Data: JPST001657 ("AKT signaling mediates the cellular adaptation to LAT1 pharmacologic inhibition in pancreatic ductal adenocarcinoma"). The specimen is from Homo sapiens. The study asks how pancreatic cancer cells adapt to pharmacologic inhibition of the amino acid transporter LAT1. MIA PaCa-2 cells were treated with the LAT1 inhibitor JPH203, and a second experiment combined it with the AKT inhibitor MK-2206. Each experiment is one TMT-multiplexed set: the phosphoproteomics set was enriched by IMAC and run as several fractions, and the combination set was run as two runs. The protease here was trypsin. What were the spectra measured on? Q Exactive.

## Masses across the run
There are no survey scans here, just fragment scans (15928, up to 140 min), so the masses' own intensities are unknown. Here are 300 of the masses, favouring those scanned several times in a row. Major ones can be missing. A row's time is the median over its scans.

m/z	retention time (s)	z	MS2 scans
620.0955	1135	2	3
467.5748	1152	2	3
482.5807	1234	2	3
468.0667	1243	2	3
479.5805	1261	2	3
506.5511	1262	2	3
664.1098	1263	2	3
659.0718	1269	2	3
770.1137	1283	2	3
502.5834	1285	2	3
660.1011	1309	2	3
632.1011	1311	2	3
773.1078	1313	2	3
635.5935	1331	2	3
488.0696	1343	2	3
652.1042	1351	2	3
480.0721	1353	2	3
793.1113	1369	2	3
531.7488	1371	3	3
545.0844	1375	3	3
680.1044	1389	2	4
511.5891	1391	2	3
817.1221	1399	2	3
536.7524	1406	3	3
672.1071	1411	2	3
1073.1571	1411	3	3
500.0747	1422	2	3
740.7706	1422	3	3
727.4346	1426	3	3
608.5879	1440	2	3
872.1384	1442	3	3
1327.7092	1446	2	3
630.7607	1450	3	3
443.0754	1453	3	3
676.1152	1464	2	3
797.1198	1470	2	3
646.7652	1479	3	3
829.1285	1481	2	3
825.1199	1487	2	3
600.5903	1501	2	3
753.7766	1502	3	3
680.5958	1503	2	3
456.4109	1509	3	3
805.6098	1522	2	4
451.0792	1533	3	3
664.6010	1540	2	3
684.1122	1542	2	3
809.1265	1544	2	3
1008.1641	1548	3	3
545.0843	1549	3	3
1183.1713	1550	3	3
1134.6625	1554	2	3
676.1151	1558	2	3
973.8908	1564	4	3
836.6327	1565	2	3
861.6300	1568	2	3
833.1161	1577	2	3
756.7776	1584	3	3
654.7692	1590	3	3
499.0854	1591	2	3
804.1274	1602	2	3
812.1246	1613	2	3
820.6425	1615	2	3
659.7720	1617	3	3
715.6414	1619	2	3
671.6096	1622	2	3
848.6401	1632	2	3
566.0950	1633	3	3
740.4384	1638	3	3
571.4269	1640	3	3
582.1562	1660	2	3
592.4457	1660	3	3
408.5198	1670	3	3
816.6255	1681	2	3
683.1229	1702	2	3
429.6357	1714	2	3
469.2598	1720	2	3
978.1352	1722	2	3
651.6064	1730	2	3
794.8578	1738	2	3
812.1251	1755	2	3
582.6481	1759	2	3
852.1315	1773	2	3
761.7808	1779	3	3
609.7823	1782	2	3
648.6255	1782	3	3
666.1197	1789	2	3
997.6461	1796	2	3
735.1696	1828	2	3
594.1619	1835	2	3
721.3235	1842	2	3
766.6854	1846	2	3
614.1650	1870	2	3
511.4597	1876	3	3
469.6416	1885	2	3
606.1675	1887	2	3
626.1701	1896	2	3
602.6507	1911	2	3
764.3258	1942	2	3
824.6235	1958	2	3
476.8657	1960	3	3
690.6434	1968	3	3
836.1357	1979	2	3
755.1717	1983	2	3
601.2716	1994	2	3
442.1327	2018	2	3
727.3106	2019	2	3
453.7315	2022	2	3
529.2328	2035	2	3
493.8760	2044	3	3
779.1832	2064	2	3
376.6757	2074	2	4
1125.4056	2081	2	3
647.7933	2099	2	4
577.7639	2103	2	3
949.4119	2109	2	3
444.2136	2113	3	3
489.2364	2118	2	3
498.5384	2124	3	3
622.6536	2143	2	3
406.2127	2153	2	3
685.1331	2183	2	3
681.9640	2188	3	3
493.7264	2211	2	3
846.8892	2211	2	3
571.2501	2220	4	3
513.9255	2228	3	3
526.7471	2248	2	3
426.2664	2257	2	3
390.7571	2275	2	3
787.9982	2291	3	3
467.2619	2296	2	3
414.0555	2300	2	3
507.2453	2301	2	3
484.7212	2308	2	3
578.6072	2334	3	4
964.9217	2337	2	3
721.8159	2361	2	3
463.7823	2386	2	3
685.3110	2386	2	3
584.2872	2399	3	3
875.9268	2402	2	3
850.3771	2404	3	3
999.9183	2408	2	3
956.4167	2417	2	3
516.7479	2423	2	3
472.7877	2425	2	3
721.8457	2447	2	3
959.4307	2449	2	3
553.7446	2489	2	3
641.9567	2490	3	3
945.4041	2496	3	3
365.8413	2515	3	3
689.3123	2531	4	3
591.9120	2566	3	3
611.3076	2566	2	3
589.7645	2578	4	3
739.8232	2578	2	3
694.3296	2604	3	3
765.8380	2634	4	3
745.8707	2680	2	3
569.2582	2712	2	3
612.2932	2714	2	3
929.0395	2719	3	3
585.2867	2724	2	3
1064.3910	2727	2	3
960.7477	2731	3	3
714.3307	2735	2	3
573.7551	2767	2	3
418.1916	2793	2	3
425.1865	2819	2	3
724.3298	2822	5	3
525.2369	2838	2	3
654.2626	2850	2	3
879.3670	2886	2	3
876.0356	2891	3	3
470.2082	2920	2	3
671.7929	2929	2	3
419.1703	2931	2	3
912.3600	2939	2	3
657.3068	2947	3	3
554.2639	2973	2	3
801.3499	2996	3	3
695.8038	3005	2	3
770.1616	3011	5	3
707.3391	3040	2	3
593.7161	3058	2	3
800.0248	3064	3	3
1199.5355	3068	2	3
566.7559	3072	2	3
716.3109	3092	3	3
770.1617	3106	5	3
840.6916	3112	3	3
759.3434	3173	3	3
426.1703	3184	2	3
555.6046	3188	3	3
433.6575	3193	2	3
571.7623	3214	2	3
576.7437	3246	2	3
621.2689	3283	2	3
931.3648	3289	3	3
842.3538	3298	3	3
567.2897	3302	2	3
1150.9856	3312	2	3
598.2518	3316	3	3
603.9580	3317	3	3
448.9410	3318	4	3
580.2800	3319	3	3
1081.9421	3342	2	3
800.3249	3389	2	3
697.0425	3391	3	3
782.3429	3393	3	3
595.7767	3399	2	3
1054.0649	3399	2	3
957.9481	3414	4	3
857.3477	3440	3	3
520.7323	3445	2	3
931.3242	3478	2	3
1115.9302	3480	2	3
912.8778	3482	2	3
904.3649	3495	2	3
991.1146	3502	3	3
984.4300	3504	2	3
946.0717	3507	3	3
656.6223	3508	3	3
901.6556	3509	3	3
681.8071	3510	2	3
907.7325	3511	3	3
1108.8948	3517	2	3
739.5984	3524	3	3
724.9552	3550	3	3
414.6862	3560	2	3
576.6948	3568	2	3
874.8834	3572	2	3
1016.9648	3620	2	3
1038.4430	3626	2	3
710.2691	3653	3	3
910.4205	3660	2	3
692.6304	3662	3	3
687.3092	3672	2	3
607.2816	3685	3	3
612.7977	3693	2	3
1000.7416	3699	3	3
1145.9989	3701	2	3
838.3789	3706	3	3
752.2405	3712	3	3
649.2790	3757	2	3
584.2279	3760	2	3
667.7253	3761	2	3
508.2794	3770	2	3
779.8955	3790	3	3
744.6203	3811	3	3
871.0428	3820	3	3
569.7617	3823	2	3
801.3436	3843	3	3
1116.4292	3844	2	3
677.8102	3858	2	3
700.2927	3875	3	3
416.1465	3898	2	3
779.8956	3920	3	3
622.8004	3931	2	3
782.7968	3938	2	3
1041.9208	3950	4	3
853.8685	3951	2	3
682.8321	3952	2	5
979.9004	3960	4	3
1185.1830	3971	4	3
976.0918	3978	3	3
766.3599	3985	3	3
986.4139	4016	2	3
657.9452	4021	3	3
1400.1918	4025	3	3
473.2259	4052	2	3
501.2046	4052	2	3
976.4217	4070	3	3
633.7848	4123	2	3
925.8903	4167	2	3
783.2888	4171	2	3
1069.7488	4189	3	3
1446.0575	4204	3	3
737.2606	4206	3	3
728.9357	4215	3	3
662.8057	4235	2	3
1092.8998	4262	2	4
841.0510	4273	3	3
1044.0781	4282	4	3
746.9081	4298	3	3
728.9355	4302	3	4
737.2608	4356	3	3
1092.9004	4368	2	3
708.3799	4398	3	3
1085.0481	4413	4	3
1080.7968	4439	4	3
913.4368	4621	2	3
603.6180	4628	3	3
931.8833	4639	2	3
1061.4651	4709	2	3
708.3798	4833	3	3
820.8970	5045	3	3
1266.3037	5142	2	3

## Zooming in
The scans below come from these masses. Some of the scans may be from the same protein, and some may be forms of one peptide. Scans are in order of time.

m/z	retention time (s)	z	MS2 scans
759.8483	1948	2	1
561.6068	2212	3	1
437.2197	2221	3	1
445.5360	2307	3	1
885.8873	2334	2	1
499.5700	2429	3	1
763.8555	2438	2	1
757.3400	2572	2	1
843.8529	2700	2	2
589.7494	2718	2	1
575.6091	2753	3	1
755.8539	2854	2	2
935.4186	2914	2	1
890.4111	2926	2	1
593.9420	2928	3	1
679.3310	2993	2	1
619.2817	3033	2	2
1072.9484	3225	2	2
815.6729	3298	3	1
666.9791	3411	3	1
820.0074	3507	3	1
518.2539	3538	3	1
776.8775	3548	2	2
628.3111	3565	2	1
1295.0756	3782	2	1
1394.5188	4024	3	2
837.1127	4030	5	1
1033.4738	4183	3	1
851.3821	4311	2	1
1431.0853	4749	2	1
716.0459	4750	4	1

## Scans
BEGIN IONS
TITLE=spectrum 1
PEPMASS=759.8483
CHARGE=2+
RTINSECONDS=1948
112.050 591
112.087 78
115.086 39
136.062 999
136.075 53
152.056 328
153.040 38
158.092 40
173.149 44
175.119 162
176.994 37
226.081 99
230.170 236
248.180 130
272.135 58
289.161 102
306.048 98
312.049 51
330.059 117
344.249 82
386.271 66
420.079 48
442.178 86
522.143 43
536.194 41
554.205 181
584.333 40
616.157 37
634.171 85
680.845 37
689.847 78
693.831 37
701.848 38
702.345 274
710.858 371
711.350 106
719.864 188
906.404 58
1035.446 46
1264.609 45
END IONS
Suggested sequence: [+229.1629]-RES[+79.9663]QYQENR, 98%
Source protein: DISP complex protein LRCH3 (LRCH3, Q96II8)
Interpreted peaks: {"112.09": "immonium R-NH3", "136.08": "immonium Y", "158.09": "y1-NH3", "175.12": "y1", "230.17": "intact tag", "272.14": "y2-NH3", "289.16": "y2", "386.27": "b1", "584.33": "b3-H3PO4", "710.86": "p-H3PO4++", "906.40": "y7-H3PO4", "1035.45": "y8-H3PO4"}

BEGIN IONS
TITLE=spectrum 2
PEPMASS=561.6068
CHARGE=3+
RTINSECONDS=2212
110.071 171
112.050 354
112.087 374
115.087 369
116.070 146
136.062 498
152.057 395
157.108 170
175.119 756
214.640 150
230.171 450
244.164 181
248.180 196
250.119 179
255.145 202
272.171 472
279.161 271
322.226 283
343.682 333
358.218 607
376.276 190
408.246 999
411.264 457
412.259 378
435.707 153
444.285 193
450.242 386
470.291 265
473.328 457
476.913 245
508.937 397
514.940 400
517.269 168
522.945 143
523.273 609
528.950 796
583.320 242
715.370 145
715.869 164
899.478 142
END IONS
Suggested sequence: [+229.1629]-RTLDS[+79.9663]DEERPR, 99%
Source protein: HIRA-interacting protein 3 (HIRIP3, Q9BW71)
Interpreted peaks: {"112.09": "immonium R-NH3", "157.11": "y1-H2O", "175.12": "y1", "214.64": "y3++", "230.17": "intact tag", "244.16": "b2++", "255.15": "y2-NH3", "272.17": "y2", "279.16": "y4++", "343.68": "y5++", "358.22": "b4++", "435.71": "y7-H3PO4++", "450.24": "b6-H3PO4++", "470.29": "b2-NH3", "528.95": "p-H3PO4+++", "899.48": "b6-H3PO4"}

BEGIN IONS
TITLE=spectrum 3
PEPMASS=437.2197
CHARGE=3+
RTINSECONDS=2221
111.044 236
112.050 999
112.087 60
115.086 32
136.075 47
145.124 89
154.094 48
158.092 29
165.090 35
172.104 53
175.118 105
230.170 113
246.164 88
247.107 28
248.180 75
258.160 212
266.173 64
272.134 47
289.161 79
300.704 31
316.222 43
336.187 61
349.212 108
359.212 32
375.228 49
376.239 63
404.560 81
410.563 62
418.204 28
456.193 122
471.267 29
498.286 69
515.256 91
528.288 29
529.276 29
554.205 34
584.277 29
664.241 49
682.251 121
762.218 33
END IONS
Suggested sequence: [+229.1629]-ERLS[+79.9663]PENR, 99%
Source protein: Centrosomal protein kizuna (KIZ, Q2M2Z5)
Interpreted peaks: {"112.09": "immonium R-NH3", "158.09": "y1-NH3", "175.12": "y1", "230.17": "intact tag", "258.16": "b2++", "272.13": "y2-NH3", "289.16": "y2", "349.21": "b4-H3PO4++", "359.21": "b1", "404.56": "p-H3PO4+++", "418.20": "y3", "498.29": "b2-NH3", "515.26": "y4", "584.28": "y5-H3PO4", "664.24": "y5-H2O", "682.25": "y5"}

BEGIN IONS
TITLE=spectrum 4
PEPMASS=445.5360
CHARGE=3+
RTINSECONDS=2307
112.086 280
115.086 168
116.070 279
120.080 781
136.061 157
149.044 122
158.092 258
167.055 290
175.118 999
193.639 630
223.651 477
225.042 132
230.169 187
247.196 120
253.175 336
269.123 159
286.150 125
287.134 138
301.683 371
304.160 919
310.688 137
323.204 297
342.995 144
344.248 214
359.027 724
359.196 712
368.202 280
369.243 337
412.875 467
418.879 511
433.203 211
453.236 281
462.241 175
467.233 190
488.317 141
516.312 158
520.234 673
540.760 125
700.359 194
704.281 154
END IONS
Suggested sequence: [+229.1629]-RFS[+79.9663]DSEER, 99%
Source protein: NEDD4-binding protein 1 (N4BP1, O75113)
Interpreted peaks: {"112.09": "immonium R-NH3", "120.08": "immonium F", "158.09": "y1-NH3", "175.12": "y1", "193.64": "b1++", "230.17": "intact tag", "286.15": "y2-H2O", "287.13": "y2-NH3", "301.68": "b3-H3PO4++", "304.16": "y2", "359.20": "b4-H3PO4++", "412.88": "p-H3PO4+++", "433.20": "y3", "467.23": "b6-H3PO4++", "516.31": "b2-NH3", "520.23": "y4", "704.28": "y6-H3PO4"}

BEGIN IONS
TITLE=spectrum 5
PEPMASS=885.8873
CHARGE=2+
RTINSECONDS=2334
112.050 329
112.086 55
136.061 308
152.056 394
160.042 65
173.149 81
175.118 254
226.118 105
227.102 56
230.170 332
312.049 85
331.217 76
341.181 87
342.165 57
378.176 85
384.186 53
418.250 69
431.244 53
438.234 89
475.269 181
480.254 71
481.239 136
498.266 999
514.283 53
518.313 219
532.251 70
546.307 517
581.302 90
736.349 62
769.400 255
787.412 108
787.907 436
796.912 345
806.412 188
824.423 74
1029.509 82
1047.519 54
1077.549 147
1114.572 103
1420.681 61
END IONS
Suggested sequence: [+229.1629]-TSGAPGS[+79.9663]PQT[+79.9663]PPER, 99%
Source protein: Protein HEXIM2 (HEXIM2, Q96MH2)
Interpreted peaks: {"112.09": "immonium R-NH3", "175.12": "y1", "226.12": "internal PQ", "227.10": "internal PE", "230.17": "intact tag", "331.22": "b1", "384.19": "y3-NH3", "418.25": "b2", "475.27": "b3", "480.25": "y4-H2O", "481.24": "y4-NH3", "498.27": "y4", "518.31": "a4", "546.31": "b4", "581.30": "y5-H3PO4", "769.40": "b7-H3PO4", "806.41": "y7-H3PO4"}

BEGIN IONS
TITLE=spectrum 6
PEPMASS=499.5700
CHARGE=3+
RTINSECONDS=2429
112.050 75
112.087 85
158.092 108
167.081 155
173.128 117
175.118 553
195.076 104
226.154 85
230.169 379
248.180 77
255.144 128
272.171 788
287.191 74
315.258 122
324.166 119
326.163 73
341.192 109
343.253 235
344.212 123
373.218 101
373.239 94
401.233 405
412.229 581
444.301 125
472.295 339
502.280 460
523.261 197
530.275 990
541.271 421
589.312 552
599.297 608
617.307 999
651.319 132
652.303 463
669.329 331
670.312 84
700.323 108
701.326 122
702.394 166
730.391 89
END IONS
Suggested sequence: [+229.1629]-GGGESLQEAS[+79.9663]PR, 99%
Source protein: Isoform 5 of RNA-binding protein 10 (RBM10, P98175-5)
Interpreted peaks: {"112.09": "immonium R-NH3", "158.09": "y1-NH3", "175.12": "y1", "230.17": "intact tag", "255.14": "y2-NH3", "272.17": "y2", "287.19": "b1", "341.19": "y3-H3PO4", "344.21": "b2", "373.24": "a3", "401.23": "b3", "412.23": "y4-H3PO4", "502.28": "a4", "530.28": "b4", "541.27": "y5-H3PO4", "589.31": "a5", "599.30": "b5-H2O", "617.31": "b5", "669.33": "y6-H3PO4", "702.39": "a6", "730.39": "b6"}

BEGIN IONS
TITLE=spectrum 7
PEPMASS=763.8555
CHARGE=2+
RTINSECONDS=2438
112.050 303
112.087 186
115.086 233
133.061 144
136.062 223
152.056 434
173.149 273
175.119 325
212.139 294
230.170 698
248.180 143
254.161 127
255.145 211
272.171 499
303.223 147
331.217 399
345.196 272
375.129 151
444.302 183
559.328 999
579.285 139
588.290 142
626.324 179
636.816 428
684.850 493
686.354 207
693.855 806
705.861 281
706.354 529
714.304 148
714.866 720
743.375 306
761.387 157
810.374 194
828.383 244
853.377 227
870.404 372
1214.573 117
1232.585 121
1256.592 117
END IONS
Suggested sequence: [+229.1629]-TLDS[+79.9663]DEERPR, 99%
Source protein: HIRA-interacting protein 3 (HIRIP3, Q9BW71)
Interpreted peaks: {"112.09": "immonium R-NH3", "175.12": "y1", "230.17": "intact tag", "254.16": "y2-H2O", "255.15": "y2-NH3", "272.17": "y2", "303.22": "a1", "331.22": "b1", "444.30": "b2", "559.33": "b3", "579.29": "b8-H3PO4++", "686.35": "y5", "714.87": "p-H3PO4++", "743.38": "b5-H3PO4", "870.40": "y7-H3PO4"}

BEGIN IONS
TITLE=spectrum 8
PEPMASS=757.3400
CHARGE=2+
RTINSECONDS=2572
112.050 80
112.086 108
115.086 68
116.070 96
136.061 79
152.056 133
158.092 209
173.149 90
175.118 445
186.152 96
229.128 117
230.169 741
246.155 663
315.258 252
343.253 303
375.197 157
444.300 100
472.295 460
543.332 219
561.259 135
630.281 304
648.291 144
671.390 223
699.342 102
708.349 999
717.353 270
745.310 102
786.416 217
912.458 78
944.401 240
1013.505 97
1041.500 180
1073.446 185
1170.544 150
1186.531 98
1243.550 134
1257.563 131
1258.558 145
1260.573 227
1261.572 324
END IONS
Suggested sequence: [+229.1629]-LEAQDS[+79.9663]GEEAR, 99%
Source protein: Protein ELYS (AHCTF1, Q8WYP5)
Interpreted peaks: {"112.09": "immonium R-NH3", "158.09": "y1-NH3", "175.12": "y1", "229.13": "y2-NH3", "230.17": "intact tag", "246.16": "y2", "315.26": "a1", "343.25": "b1", "375.20": "y3", "444.30": "a2", "472.30": "b2", "543.33": "b3", "561.26": "y5", "630.28": "y6-H3PO4", "671.39": "b4", "708.35": "p-H3PO4++", "745.31": "y7-H3PO4", "786.42": "b5", "912.46": "b7-H3PO4", "944.40": "y9-H3PO4", "1041.50": "b8-H3PO4", "1073.45": "y10-H3PO4", "1170.54": "b9-H3PO4"}

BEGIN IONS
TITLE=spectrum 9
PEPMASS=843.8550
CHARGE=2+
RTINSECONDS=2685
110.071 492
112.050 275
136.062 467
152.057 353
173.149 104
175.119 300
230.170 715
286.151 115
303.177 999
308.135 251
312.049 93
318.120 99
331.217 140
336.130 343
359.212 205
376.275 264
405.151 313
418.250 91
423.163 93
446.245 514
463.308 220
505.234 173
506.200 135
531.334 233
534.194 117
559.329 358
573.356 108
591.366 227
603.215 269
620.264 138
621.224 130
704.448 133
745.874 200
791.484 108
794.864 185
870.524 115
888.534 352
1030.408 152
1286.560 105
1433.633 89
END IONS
Suggested sequence: [+229.1629]-ESLPS[+79.9663]EDDSDQR, 99%
Source protein: Inactive tyrosine-protein kinase PRAG1 (PRAG1, Q86YV5)
Interpreted peaks: {"175.12": "y1", "230.17": "intact tag", "286.15": "y2-NH3", "303.18": "y2", "331.22": "a1", "359.21": "b1", "418.25": "a2", "446.25": "b2", "505.23": "y4", "531.33": "a3", "559.33": "b3", "620.26": "y5", "794.86": "p-H3PO4++", "1030.41": "y9-H3PO4", "1286.56": "b10-H3PO4"}

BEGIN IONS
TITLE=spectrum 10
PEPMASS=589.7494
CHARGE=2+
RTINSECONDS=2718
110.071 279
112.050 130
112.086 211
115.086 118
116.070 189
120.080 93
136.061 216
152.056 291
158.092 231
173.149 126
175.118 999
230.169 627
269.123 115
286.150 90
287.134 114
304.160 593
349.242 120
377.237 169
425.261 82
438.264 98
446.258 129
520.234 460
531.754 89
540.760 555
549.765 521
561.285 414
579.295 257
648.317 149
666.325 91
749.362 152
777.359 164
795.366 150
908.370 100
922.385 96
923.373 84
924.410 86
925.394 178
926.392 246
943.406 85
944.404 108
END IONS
Relative to scan 4, this peptide measures about 156.10 Da lighter. Recurring here: scan 4's y1, y2 and y4.
Suggested sequence: [+229.1629]-FS[+79.9663]DSEER, 99%
Source protein: NEDD4-binding protein 1 (N4BP1, O75113)
Interpreted peaks: {"112.09": "immonium R-NH3", "120.08": "immonium F", "158.09": "y1-NH3", "175.12": "y1", "230.17": "intact tag", "286.15": "y2-H2O", "287.13": "y2-NH3", "304.16": "y2", "349.24": "a1", "377.24": "b1", "446.26": "b2-H3PO4", "520.23": "y4", "540.76": "p-H3PO4++", "561.29": "b3-H3PO4", "648.32": "b4-H3PO4", "777.36": "b5-H3PO4"}

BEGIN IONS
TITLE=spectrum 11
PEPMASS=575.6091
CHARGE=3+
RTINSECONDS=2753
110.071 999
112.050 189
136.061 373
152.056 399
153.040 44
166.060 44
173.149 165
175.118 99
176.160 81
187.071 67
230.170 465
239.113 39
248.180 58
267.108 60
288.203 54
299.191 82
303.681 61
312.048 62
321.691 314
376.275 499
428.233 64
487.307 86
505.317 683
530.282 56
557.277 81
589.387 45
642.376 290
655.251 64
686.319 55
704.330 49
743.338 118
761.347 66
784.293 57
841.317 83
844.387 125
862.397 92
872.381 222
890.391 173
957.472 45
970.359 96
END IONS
Suggested sequence: [+229.1629]-S[+79.9663]EEEGEIHEK[+229.1629], 99%
Source protein: Serine/threonine-protein kinase PRP4 homolog (PRP4K, Q13523)
Interpreted peaks: {"110.07": "immonium H", "187.07": "internal EG", "230.17": "intact tag", "239.11": "internal HE-CO", "267.11": "internal HE", "321.69": "y3++", "376.28": "y1", "428.23": "b2-H3PO4", "487.31": "y2-H2O", "505.32": "y2", "557.28": "b3-H3PO4", "642.38": "y3", "655.25": "b3", "686.32": "b4-H3PO4", "743.34": "b5-H3PO4", "784.29": "b4", "841.32": "b5", "872.38": "b6-H3PO4", "970.36": "b6"}

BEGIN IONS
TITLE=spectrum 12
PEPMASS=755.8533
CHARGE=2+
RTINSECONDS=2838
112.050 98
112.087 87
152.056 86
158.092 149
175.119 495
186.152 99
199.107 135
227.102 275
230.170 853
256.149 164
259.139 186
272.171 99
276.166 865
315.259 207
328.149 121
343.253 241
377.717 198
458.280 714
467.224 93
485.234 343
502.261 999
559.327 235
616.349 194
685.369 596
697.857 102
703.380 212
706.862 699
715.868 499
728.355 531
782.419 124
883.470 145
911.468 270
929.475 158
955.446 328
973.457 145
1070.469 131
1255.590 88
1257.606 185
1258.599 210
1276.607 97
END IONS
Suggested sequence: [+229.1629]-LDTGS[+79.9663]PEPETR, 99%
Source protein: Little elongation complex subunit 1 (ICE1, Q9Y2F5)
Interpreted peaks: {"112.09": "immonium R-NH3", "158.09": "y1-NH3", "175.12": "y1", "199.11": "internal PE-CO", "227.10": "internal PE", "230.17": "intact tag", "259.14": "y2-NH3", "276.17": "y2", "315.26": "a1", "328.15": "internal PET", "343.25": "b1", "458.28": "b2", "485.23": "y4-NH3", "502.26": "y4", "559.33": "b3", "616.35": "b4", "685.37": "b5-H3PO4", "706.86": "p-H3PO4++", "728.36": "y6", "782.42": "b6-H3PO4", "911.47": "b7-H3PO4", "955.45": "y9-H3PO4", "1070.47": "y10-H3PO4"}

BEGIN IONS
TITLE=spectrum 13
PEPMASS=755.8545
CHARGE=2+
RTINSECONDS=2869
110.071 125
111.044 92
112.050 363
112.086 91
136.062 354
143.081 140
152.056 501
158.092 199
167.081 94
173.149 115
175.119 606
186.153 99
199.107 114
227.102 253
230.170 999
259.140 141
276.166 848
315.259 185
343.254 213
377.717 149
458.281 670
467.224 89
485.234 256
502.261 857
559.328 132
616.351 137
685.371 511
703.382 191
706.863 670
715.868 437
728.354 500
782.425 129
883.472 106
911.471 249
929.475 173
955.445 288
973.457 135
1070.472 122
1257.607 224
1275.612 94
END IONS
Same precursor as scan 12. Shared peaks include that scan's b1, b2, b3, b4, y1, y2, y4 and y6.
Suggested sequence: [+229.1629]-LDTGS[+79.9663]PEPETR, 99%
Source protein: Little elongation complex subunit 1 (ICE1, Q9Y2F5)
Interpreted peaks: {"112.09": "immonium R-NH3", "158.09": "y1-NH3", "175.12": "y1", "199.11": "internal PE-CO", "227.10": "internal PE", "230.17": "intact tag", "259.14": "y2-NH3", "276.17": "y2", "315.26": "a1", "343.25": "b1", "458.28": "b2", "485.23": "y4-NH3", "502.26": "y4", "559.33": "b3", "616.35": "b4", "685.37": "b5-H3PO4", "706.86": "p-H3PO4++", "728.35": "y6", "782.43": "b6-H3PO4", "911.47": "b7-H3PO4", "955.45": "y9-H3PO4", "1070.47": "y10-H3PO4"}

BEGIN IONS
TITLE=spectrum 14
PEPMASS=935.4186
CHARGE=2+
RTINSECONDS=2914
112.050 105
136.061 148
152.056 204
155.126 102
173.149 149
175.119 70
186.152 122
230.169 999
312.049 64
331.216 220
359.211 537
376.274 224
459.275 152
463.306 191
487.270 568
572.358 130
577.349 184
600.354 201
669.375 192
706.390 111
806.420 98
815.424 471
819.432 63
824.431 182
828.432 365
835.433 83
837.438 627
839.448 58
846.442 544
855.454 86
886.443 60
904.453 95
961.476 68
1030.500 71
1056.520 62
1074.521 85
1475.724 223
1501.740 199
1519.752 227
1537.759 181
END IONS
Suggested sequence: [+229.1629]-EQLS[+79.9663]TS[+79.9663]EENSK[+229.1629], 65% / [+229.1629]-EQLST[+79.9663]S[+79.9663]EENSK[+229.1629], 25% / [+229.1629]-EQLS[+79.9663]T[+79.9663]SEENSK[+229.1629], 10%
The site of the modification is ambiguous.
Source protein: Alpha-S2-casein (CSN1S2, P02663, Bos taurus), a common contaminant
Interpreted peaks, assuming the first: {"230.17": "intact tag", "331.22": "a1", "359.21": "b1", "376.27": "y1", "459.28": "a2", "463.31": "y2", "487.27": "b2", "572.36": "a3", "577.35": "y3", "600.35": "b3", "669.38": "b4-H3PO4", "706.39": "y4", "835.43": "y5", "904.45": "y6-H3PO4"}

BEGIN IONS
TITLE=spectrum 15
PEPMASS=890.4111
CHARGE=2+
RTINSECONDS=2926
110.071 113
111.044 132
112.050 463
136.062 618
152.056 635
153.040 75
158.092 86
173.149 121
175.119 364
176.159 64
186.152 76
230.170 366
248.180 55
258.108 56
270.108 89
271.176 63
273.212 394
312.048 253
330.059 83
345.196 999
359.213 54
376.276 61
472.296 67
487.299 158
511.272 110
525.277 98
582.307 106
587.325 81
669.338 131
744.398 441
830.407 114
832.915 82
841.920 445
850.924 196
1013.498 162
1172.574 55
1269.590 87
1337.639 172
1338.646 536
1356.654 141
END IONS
Suggested sequence: [+229.1629]-DPSAS[+79.9663]PGDAGEQAIR, 65% / [+229.1629]-DPS[+79.9663]ASPGDAGEQAIR, 25%
The site of the modification is ambiguous.
Source protein: Vinculin (VCL, P18206)
Interpreted peaks, assuming the first: {"158.09": "y1-NH3", "175.12": "y1", "230.17": "intact tag", "258.11": "internal AGE", "270.11": "internal PGD", "271.18": "y2-NH3", "345.20": "b1", "487.30": "y4", "511.27": "b3-H2O", "582.31": "b4-H2O", "669.34": "b5-H3PO4", "744.40": "y7", "1013.50": "y10", "1337.64": "y14-H3PO4"}

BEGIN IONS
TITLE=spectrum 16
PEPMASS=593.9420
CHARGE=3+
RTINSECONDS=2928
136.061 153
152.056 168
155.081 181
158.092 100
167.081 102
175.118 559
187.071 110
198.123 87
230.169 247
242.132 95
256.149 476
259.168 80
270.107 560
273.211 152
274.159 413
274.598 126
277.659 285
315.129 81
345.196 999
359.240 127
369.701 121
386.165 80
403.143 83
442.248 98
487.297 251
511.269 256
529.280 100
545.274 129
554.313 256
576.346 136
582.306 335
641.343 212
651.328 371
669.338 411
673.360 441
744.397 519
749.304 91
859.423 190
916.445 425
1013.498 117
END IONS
Suggested sequence: [+229.1629]-DPSAS[+79.9663]PGDAGEQAIR, 75% / [+229.1629]-DPS[+79.9663]ASPGDAGEQAIR, 20%
The site of the modification is ambiguous.
Source protein: Vinculin (VCL, P18206)
Interpreted peaks, assuming the first: {"155.08": "internal PG", "158.09": "y1-NH3", "175.12": "y1", "187.07": "internal DA", "230.17": "intact tag", "270.11": "internal PGD", "315.13": "internal GEQ", "345.20": "b1", "359.24": "y3", "386.17": "internal AGEQ", "442.25": "b2", "487.30": "y4", "511.27": "b3-H2O", "529.28": "b3", "582.31": "b4-H2O", "669.34": "b5-H3PO4", "673.36": "y6", "744.40": "y7", "749.30": "b5-H2O", "859.42": "y8", "916.45": "y9", "1013.50": "y10"}

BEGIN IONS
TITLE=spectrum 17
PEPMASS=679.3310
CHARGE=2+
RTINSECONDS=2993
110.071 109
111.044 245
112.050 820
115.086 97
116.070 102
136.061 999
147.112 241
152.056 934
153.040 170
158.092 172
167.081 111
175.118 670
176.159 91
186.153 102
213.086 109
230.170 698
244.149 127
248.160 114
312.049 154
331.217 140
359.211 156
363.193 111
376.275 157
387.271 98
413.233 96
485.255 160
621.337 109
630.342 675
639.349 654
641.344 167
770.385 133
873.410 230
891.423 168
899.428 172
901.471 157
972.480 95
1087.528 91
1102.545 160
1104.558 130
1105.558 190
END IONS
Suggested sequence: [+229.1629]-EGS[+79.9663]ASTEVLR, 70% / [+229.1629]-EGSAS[+79.9663]TEVLR, 15% / [+229.1629]-EGSAST[+79.9663]EVLR, 10%
The site of the modification is ambiguous.
Source protein: U5 small nuclear ribonucleoprotein 200 kDa helicase (SNRNP200, O75643)
Interpreted peaks, assuming the first: {"158.09": "y1-NH3", "175.12": "y1", "230.17": "intact tag", "331.22": "a1", "359.21": "b1", "387.27": "y3", "485.26": "b3-H3PO4", "630.34": "p-H3PO4++", "873.41": "b7-H3PO4", "901.47": "y9-H3PO4", "972.48": "b8-H3PO4"}

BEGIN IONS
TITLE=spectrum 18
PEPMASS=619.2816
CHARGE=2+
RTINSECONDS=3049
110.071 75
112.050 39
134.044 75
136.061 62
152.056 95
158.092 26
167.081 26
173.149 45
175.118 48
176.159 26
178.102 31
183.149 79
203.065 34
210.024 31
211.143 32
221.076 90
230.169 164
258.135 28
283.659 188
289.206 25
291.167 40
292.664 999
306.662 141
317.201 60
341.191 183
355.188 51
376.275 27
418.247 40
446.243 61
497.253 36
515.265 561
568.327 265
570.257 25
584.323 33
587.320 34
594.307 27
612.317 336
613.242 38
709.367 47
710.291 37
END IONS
Suggested sequence: [+229.1629]-SES[+79.9663]PPPLSD, 99%
Source protein: Bromodomain-containing protein 3 (BRD3, Q15059)
Interpreted peaks: {"134.04": "y1", "203.07": "y2-H2O", "221.08": "y2", "230.17": "intact tag", "289.21": "a1", "317.20": "b1", "418.25": "a2", "446.24": "b2", "515.27": "b3-H3PO4", "612.32": "b4-H3PO4", "613.24": "b3", "709.37": "b5-H3PO4", "710.29": "b4"}

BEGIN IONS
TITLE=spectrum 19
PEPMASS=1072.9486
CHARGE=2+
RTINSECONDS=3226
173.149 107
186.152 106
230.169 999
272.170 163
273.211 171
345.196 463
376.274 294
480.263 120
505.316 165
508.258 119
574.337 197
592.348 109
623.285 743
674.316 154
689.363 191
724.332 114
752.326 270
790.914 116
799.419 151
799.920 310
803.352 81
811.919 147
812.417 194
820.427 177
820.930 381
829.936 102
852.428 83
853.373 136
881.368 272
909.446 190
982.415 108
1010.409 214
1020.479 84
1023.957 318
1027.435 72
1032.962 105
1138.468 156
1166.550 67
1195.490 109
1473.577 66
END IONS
Suggested sequence: [+229.1629]-DYDEEEQGYDS[+79.9663]EK[+229.1629], 99%
Source protein: Serine/arginine-rich splicing factor 11 (SRSF11, Q05519)
Interpreted peaks: {"230.17": "intact tag", "345.20": "b1", "376.27": "y1", "480.26": "a2", "505.32": "y2", "508.26": "b2", "574.34": "y3-H3PO4", "623.29": "b3", "689.36": "y4-H3PO4", "724.33": "a4", "752.33": "b4", "852.43": "y5-H3PO4", "853.37": "a5", "881.37": "b5", "909.45": "y6-H3PO4", "982.42": "a6", "1010.41": "b6", "1023.96": "p-H3PO4++", "1138.47": "b7", "1166.55": "y8-H3PO4", "1195.49": "b8", "1473.58": "b10"}

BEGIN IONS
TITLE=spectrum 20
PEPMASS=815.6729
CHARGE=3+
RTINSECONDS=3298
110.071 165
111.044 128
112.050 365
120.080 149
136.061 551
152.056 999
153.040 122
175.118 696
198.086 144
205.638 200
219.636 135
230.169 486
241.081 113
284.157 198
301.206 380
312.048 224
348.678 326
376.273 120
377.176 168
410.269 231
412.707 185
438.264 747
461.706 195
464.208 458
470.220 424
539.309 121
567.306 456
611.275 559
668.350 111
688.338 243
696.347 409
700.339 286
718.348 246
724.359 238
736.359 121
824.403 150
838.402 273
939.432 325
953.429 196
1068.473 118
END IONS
Suggested sequence: [+229.1629]-AHEEQDEES[+79.9663]QDNLFSSDR, 99%
Source protein: Kinesin-like protein KIF14 (KIF14, Q15058)
Interpreted peaks: {"110.07": "immonium H", "120.08": "immonium F", "175.12": "y1", "219.64": "b2++", "230.17": "intact tag", "284.16": "b3++", "301.21": "b1", "348.68": "b4++", "377.18": "y3", "410.27": "a2", "412.71": "b5++", "438.26": "b2", "461.71": "b6-NH3++", "464.21": "y4", "470.22": "b6++", "539.31": "a3", "567.31": "b3", "611.28": "y5", "668.35": "a4", "696.35": "b4", "724.36": "y6", "824.40": "b5", "838.40": "y7", "939.43": "b6", "953.43": "y8", "1068.47": "b7"}

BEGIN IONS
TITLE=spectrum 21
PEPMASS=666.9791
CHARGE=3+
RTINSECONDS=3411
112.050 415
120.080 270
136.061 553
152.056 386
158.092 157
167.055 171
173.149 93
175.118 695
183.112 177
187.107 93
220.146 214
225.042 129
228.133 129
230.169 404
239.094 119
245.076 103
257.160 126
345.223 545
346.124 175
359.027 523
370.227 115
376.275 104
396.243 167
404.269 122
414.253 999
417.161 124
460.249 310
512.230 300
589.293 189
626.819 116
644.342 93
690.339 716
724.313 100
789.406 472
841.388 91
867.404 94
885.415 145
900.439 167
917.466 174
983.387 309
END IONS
Suggested sequence: [+229.1629]-T[+79.9663]TPN[+0.9840]SGDVQVTEDAVR, 90%
Source protein: General transcription factor IIF subunit 1 (GTF2F1, P35269)
Interpreted peaks: {"158.09": "y1-NH3", "175.12": "y1", "228.13": "internal VQ", "230.17": "intact tag", "245.08": "internal ED", "257.16": "y2-NH3", "345.22": "y3", "346.12": "internal TED", "414.25": "b2-H3PO4", "417.16": "internal TEDA", "460.25": "y4", "512.23": "b2", "589.29": "y5", "690.34": "y6", "724.31": "b4", "789.41": "y7", "885.42": "b7-H3PO4", "900.44": "y8-NH3", "917.47": "y8", "983.39": "b7"}

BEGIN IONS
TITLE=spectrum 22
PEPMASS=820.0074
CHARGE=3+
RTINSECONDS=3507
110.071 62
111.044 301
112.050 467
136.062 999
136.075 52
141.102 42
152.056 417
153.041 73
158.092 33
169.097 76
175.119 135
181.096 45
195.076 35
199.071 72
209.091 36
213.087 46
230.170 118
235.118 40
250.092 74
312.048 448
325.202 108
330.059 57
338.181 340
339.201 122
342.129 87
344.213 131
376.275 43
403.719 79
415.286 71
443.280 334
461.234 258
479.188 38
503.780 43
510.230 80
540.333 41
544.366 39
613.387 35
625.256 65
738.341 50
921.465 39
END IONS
Suggested sequence: [+229.1629]-NVPHEDIC[+57.0215]EDS[+79.9663]DIDGDYR, 99%
Source protein: Importin subunit alpha-3 (KPNA4, O00629)
Interpreted peaks: {"110.07": "immonium H", "136.08": "immonium Y", "158.09": "y1-NH3", "175.12": "y1", "230.17": "intact tag", "338.18": "y2", "339.20": "b4++", "344.21": "b1", "403.72": "b5++", "415.29": "a2", "443.28": "b2", "461.23": "b6++", "479.19": "internal PHED", "510.23": "y4", "540.33": "b3", "625.26": "y5", "738.34": "y6", "921.47": "b6"}

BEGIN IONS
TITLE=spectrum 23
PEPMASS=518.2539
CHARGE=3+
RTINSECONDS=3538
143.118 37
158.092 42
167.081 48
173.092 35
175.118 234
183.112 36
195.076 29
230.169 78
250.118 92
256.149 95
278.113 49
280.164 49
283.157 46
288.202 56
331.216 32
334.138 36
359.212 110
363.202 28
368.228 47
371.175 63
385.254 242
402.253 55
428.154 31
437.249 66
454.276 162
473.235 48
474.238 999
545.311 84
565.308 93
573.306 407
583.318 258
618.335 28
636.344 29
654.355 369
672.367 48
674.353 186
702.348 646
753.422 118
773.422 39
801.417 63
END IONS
Suggested sequence: [+229.1629]-EDVEVAES[+79.9663]PLR, 99%
Source protein: Nuclear pore complex protein Nup88 (NUP88, Q99567)
Interpreted peaks: {"158.09": "y1-NH3", "175.12": "y1", "230.17": "intact tag", "288.20": "y2", "331.22": "a1", "359.21": "b1", "368.23": "y3-NH3", "385.25": "y3", "454.28": "y4-H3PO4", "474.24": "b2", "545.31": "a3", "573.31": "b3", "583.32": "y5-H3PO4", "654.36": "y6-H3PO4", "674.35": "a4", "702.35": "b4", "753.42": "y7-H3PO4", "773.42": "a5", "801.42": "b5"}

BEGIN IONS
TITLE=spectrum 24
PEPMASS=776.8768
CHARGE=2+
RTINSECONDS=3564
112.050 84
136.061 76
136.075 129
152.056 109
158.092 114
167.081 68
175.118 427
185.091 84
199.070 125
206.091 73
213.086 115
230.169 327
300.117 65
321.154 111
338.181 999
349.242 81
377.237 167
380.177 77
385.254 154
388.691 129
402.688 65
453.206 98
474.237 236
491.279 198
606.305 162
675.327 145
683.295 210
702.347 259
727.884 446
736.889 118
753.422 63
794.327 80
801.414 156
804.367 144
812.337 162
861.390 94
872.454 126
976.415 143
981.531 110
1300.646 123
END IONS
The same neutral mass as scan 23, in a different charge state and at about the same time. Recurring here: that scan's b2, b4, b5, y1 and y3.
Suggested sequence: [+229.1629]-EDVEVAES[+79.9663]PLR, 99%
Source protein: Nuclear pore complex protein Nup88 (NUP88, Q99567)
Interpreted peaks: {"158.09": "y1-NH3", "175.12": "y1", "230.17": "intact tag", "385.25": "y3", "474.24": "b2", "702.35": "b4", "727.88": "p-H3PO4++", "753.42": "y7-H3PO4", "801.41": "b5", "872.45": "b6", "981.53": "y9-H3PO4"}

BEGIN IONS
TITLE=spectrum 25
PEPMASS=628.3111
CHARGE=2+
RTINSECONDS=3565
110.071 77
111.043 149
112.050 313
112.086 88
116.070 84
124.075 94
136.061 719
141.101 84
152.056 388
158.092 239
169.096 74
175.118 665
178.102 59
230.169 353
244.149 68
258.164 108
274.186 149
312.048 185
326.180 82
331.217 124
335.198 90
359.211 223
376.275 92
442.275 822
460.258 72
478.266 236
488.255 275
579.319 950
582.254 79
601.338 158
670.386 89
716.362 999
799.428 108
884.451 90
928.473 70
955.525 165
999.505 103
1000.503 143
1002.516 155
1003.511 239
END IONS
Suggested sequence: [+229.1629]-EELDVS[+79.9663]VR, 99%
Source protein: Anaphase-promoting complex subunit 5 (ANAPC5, Q9UJX4)
Interpreted peaks: {"112.09": "immonium R-NH3", "158.09": "y1-NH3", "175.12": "y1", "230.17": "intact tag", "274.19": "y2", "331.22": "a1", "359.21": "b1", "442.28": "y4-H3PO4", "460.26": "a2", "488.26": "b2", "579.32": "p-H3PO4++", "601.34": "b3", "670.39": "y6-H3PO4", "716.36": "b4", "799.43": "y7-H3PO4", "884.45": "b6-H3PO4"}

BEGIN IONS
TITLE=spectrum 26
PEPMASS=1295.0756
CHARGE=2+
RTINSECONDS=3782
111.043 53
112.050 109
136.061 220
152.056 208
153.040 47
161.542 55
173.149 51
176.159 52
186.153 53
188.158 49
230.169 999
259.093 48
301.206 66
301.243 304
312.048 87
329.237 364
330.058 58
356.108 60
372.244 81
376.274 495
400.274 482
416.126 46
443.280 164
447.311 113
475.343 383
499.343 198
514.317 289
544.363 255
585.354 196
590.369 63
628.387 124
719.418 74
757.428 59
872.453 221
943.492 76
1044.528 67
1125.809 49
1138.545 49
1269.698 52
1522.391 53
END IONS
Suggested sequence: [+229.1629]-VAVEEDAES[+79.9663]EDEEEEDVK[+229.1629], 99%
Source protein: Nucleophosmin (NPM1, P06748)
Interpreted peaks: {"230.17": "intact tag", "259.09": "internal EE", "301.24": "a1", "329.24": "b1", "376.27": "y1", "400.27": "b2", "475.34": "y2", "499.34": "b3", "590.37": "y3", "628.39": "b4", "719.42": "y4", "757.43": "b5", "872.45": "b6", "943.49": "b7"}

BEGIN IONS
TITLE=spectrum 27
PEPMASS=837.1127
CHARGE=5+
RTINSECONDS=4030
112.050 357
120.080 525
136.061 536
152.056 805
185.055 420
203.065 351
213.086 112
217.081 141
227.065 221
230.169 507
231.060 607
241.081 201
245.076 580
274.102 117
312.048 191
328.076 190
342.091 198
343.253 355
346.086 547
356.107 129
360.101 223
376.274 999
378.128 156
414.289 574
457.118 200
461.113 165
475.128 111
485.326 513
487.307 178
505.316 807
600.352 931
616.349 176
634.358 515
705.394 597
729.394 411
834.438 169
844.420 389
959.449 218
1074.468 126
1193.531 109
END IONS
Suggested sequence: [+229.1629]-LAADEDDDDDDEEDDDEDDDDDDFDDEEAEEK[+229.1629], 90%
Source protein: Nucleophosmin (NPM1, P06748)
Interpreted peaks: {"120.08": "immonium F", "203.07": "internal DD-CO", "217.08": "internal DE-CO", "227.07": "internal DE-H2O", "230.17": "intact tag", "231.06": "internal DD", "245.08": "internal DE", "342.09": "internal DED-H2O", "343.25": "b1", "346.09": "internal DDD", "360.10": "internal DED", "376.27": "y1", "378.13": "internal DDF", "414.29": "b2", "461.11": "internal DDDD", "475.13": "internal DEDD", "485.33": "b3", "487.31": "y2-H2O", "505.32": "y2", "600.35": "b4", "616.35": "y3-H2O", "634.36": "y3", "705.39": "y4", "729.39": "b5", "834.44": "y5", "844.42": "b6", "959.45": "b7", "1074.47": "b8", "1193.53": "y8"}

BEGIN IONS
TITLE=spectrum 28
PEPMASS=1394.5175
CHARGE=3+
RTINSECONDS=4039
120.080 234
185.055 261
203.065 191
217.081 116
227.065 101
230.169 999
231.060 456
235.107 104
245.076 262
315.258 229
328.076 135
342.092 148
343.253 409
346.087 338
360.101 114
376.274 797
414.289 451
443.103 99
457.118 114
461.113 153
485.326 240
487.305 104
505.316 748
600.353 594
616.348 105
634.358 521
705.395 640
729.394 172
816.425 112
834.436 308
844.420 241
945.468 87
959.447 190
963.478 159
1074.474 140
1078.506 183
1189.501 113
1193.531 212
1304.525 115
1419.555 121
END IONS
The same neutral mass as scan 27, at another charge and at about the same time. The peaks in common include scan 27's b7, b8, y1, y2, y3, y4, y5 and y8.
Suggested sequence: [+229.1629]-LAADEDDDDDDEEDDDEDDDDDDFDDEEAEEK[+229.1629], 99%
Source protein: Nucleophosmin (NPM1, P06748)
Interpreted peaks: {"120.08": "immonium F", "203.07": "internal DD-CO", "217.08": "internal DE-CO", "227.07": "internal DE-H2O", "230.17": "intact tag", "231.06": "internal DD", "245.08": "internal DE", "315.26": "a1", "342.09": "internal DED-H2O", "343.25": "b1", "346.09": "internal DDD", "360.10": "internal DED", "376.27": "y1", "414.29": "b2", "461.11": "internal DDDD", "485.33": "b3", "487.31": "y2-H2O", "505.32": "y2", "600.35": "b4", "616.35": "y3-H2O", "634.36": "y3", "705.40": "y4", "729.39": "b5", "816.43": "y5-H2O", "834.44": "y5", "844.42": "b6", "945.47": "y6-H2O", "959.45": "b7", "963.48": "y6", "1074.47": "b8", "1078.51": "y7", "1189.50": "b9", "1193.53": "y8", "1304.53": "b10", "1419.56": "b11"}

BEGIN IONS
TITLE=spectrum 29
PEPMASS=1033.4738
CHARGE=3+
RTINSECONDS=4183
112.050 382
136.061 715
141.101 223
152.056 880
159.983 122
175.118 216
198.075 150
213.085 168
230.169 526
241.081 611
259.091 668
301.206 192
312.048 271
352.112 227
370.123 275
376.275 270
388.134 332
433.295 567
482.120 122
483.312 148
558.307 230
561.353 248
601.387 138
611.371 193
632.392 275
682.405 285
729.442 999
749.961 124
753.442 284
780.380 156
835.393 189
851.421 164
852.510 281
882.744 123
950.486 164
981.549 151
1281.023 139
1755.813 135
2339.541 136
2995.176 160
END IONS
Suggested sequence: [+229.1629]-ALS[+79.9663]QAAVEEEEEEEEEEEPAQGK[+229.1629], 99%
Source protein: RRP12-like protein (RRP12, Q5JTH9)
Interpreted peaks: {"230.17": "intact tag", "301.21": "b1", "370.12": "internal EEE-H2O", "376.28": "y1", "388.13": "internal EEE", "433.30": "y2", "483.31": "b3-H3PO4", "561.35": "y3", "611.37": "b4-H3PO4", "632.39": "y4", "682.41": "b5-H3PO4", "729.44": "y5", "753.44": "b6-H3PO4", "780.38": "b5", "851.42": "b6", "852.51": "b7-H3PO4", "950.49": "b7", "981.55": "b8-H3PO4", "1755.81": "b14-H3PO4"}

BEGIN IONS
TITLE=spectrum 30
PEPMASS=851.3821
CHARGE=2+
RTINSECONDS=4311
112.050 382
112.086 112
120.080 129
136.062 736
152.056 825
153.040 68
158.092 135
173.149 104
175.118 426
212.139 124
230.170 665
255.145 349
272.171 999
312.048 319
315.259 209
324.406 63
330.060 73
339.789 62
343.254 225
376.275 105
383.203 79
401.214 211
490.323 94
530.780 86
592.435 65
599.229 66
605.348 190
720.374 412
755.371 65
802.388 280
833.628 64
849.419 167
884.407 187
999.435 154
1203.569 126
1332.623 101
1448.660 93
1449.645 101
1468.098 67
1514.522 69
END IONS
Suggested sequence: [+229.1629]-LFDDEAS[+79.9663]VDEPR, 99%
Source protein: InaD-like protein (PATJ, Q8NI35)
Interpreted peaks: {"112.09": "immonium R-NH3", "120.08": "immonium F", "158.09": "y1-NH3", "175.12": "y1", "230.17": "intact tag", "255.15": "y2-NH3", "272.17": "y2", "315.26": "a1", "343.25": "b1", "383.20": "y3-H2O", "401.21": "y3", "490.32": "b2", "605.35": "b3", "720.37": "b4", "755.37": "y7-H3PO4", "802.39": "p-H3PO4++", "849.42": "b5", "884.41": "y8-H3PO4", "999.44": "y9-H3PO4", "1203.57": "b9-H3PO4", "1332.62": "b10-H3PO4"}

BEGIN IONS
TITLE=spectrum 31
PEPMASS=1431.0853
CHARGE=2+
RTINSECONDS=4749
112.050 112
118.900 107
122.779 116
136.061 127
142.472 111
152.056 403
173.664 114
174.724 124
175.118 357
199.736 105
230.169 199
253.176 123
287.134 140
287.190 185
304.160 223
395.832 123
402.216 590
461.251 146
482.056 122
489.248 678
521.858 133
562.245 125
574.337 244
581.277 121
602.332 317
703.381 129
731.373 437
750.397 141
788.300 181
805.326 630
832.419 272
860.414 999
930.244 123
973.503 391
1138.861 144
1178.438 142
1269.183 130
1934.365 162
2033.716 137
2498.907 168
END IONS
Suggested sequence: [+229.1629]-GDSIEEILADS[+79.9663]EDEEDNEEEER, 99%
Source protein: RRP12-like protein (RRP12, Q5JTH9)
Interpreted peaks: {"175.12": "y1", "230.17": "intact tag", "287.13": "y2-NH3", "287.19": "b1", "304.16": "y2", "402.22": "b2", "461.25": "a3", "489.25": "b3", "562.25": "y4", "574.34": "a4", "602.33": "b4", "703.38": "a5", "731.37": "b5", "788.30": "y6-NH3", "805.33": "y6", "832.42": "a6", "860.41": "b6", "973.50": "b7", "1178.44": "y9"}

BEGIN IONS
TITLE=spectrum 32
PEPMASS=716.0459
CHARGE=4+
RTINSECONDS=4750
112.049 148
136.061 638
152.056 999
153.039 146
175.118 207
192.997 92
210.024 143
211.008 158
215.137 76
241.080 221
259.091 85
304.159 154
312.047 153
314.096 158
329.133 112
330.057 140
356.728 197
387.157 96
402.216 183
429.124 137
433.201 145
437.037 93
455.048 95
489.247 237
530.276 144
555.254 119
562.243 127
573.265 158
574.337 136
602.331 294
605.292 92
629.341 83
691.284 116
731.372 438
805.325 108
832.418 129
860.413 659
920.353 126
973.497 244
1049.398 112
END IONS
The same neutral mass as scan 31, in a different charge state and at about the same time. The peaks in common include that scan's b4, b5, b6, b7, y1, y2, y4 and y6.
Suggested sequence: [+229.1629]-GDSIEEILADS[+79.9663]EDEEDNEEEER, 99%
Source protein: RRP12-like protein (RRP12, Q5JTH9)
Interpreted peaks: {"175.12": "y1", "304.16": "y2", "402.22": "b2", "433.20": "y3", "489.25": "b3", "562.24": "y4", "574.34": "a4", "602.33": "b4", "691.28": "y5", "731.37": "b5", "805.33": "y6", "832.42": "a6", "860.41": "b6", "920.35": "y7", "973.50": "b7", "1049.40": "y8"}

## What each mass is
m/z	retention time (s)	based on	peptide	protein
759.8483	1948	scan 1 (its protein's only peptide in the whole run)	[+229.1629]-RES[+79.9663]QYQENR	LRCH3 (rests on one peptide)
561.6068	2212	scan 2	[+229.1629]-RTLDS[+79.9663]DEERPR	HIRIP3
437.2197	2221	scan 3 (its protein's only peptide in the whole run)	[+229.1629]-ERLS[+79.9663]PENR	KIZ (rests on one peptide)
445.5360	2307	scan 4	[+229.1629]-RFS[+79.9663]DSEER	N4BP1
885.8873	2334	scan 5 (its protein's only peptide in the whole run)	[+229.1629]-TSGAPGS[+79.9663]PQT[+79.9663]PPER	HEXIM2 (rests on one peptide)
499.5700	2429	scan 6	[+229.1629]-GGGESLQEAS[+79.9663]PR	RBM10
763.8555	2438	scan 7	[+229.1629]-TLDS[+79.9663]DEERPR	HIRIP3
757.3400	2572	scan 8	[+229.1629]-LEAQDS[+79.9663]GEEAR	AHCTF1
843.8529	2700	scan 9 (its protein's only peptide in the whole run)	[+229.1629]-ESLPS[+79.9663]EDDSDQR	PRAG1 (rests on one peptide)
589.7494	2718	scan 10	[+229.1629]-FS[+79.9663]DSEER	N4BP1
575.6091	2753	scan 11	[+229.1629]-S[+79.9663]EEEGEIHEK[+229.1629]	PRP4K
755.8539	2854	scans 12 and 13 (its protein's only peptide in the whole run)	[+229.1629]-LDTGS[+79.9663]PEPETR	ICE1 (rests on one peptide)
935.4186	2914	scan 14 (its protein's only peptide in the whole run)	[+229.1629]-EQLS[+79.9663]TS[+79.9663]EENSK[+229.1629] (site uncertain)	CSN1S2 of Bos taurus, a contaminant (rests on one peptide)
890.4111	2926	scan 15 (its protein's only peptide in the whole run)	[+229.1629]-DPSAS[+79.9663]PGDAGEQAIR (site uncertain)	VCL (rests on one peptide)
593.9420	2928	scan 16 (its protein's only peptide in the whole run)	[+229.1629]-DPSAS[+79.9663]PGDAGEQAIR (site uncertain)	VCL (rests on one peptide)
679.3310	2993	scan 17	[+229.1629]-EGS[+79.9663]ASTEVLR (site uncertain)	SNRNP200
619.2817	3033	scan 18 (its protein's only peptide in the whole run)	[+229.1629]-SES[+79.9663]PPPLSD	BRD3 (rests on one peptide)
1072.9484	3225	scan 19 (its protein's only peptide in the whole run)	[+229.1629]-DYDEEEQGYDS[+79.9663]EK[+229.1629]	SRSF11 (rests on one peptide)
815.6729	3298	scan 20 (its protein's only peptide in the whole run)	[+229.1629]-AHEEQDEES[+79.9663]QDNLFSSDR	KIF14 (rests on one peptide)
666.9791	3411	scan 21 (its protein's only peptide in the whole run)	[+229.1629]-T[+79.9663]TPN[+0.9840]SGDVQVTEDAVR	GTF2F1 (rests on one peptide)
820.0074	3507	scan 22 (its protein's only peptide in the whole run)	[+229.1629]-NVPHEDIC[+57.0215]EDS[+79.9663]DIDGDYR	KPNA4 (rests on one peptide)
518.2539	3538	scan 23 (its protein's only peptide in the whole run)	[+229.1629]-EDVEVAES[+79.9663]PLR	NUP88 (rests on one peptide)
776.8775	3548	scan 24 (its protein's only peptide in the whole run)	[+229.1629]-EDVEVAES[+79.9663]PLR	NUP88 (rests on one peptide)
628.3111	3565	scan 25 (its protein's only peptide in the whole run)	[+229.1629]-EELDVS[+79.9663]VR	ANAPC5 (rests on one peptide)
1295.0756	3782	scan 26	[+229.1629]-VAVEEDAES[+79.9663]EDEEEEDVK[+229.1629]	NPM1
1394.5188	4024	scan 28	[+229.1629]-LAADEDDDDDDEEDDDEDDDDDDFDDEEAEEK[+229.1629]	NPM1
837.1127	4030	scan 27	[+229.1629]-LAADEDDDDDDEEDDDEDDDDDDFDDEEAEEK[+229.1629]	NPM1
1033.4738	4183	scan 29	[+229.1629]-ALS[+79.9663]QAAVEEEEEEEEEEEPAQGK[+229.1629]	RRP12
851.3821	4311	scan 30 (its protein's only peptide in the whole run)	[+229.1629]-LFDDEAS[+79.9663]VDEPR	PATJ (rests on one peptide)
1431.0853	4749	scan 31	[+229.1629]-GDSIEEILADS[+79.9663]EDEEDNEEEER	RRP12
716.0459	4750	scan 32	[+229.1629]-GDSIEEILADS[+79.9663]EDEEDNEEEER	RRP12

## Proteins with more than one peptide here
- Scans 2 and 7: 2 peptides of HIRA-interacting protein 3 (HIRIP3, Q9BW71). These scans cover residues 526-536 of its 556 residues.
- Scans 4 and 10: 2 peptides of NEDD4-binding protein 1 (N4BP1, O75113). These scans cover residues 286-293 of its 896 residues.
- Scans 26, 27 and 28: 2 peptides of Nucleophosmin (NPM1, P06748). These scans cover residues 117-134 and 158-189 of its 294 residues.
- Scans 29, 31 and 32: 2 peptides of RRP12-like protein (RRP12, Q5JTH9). These scans cover residues 1047-1091 of its 1297 residues.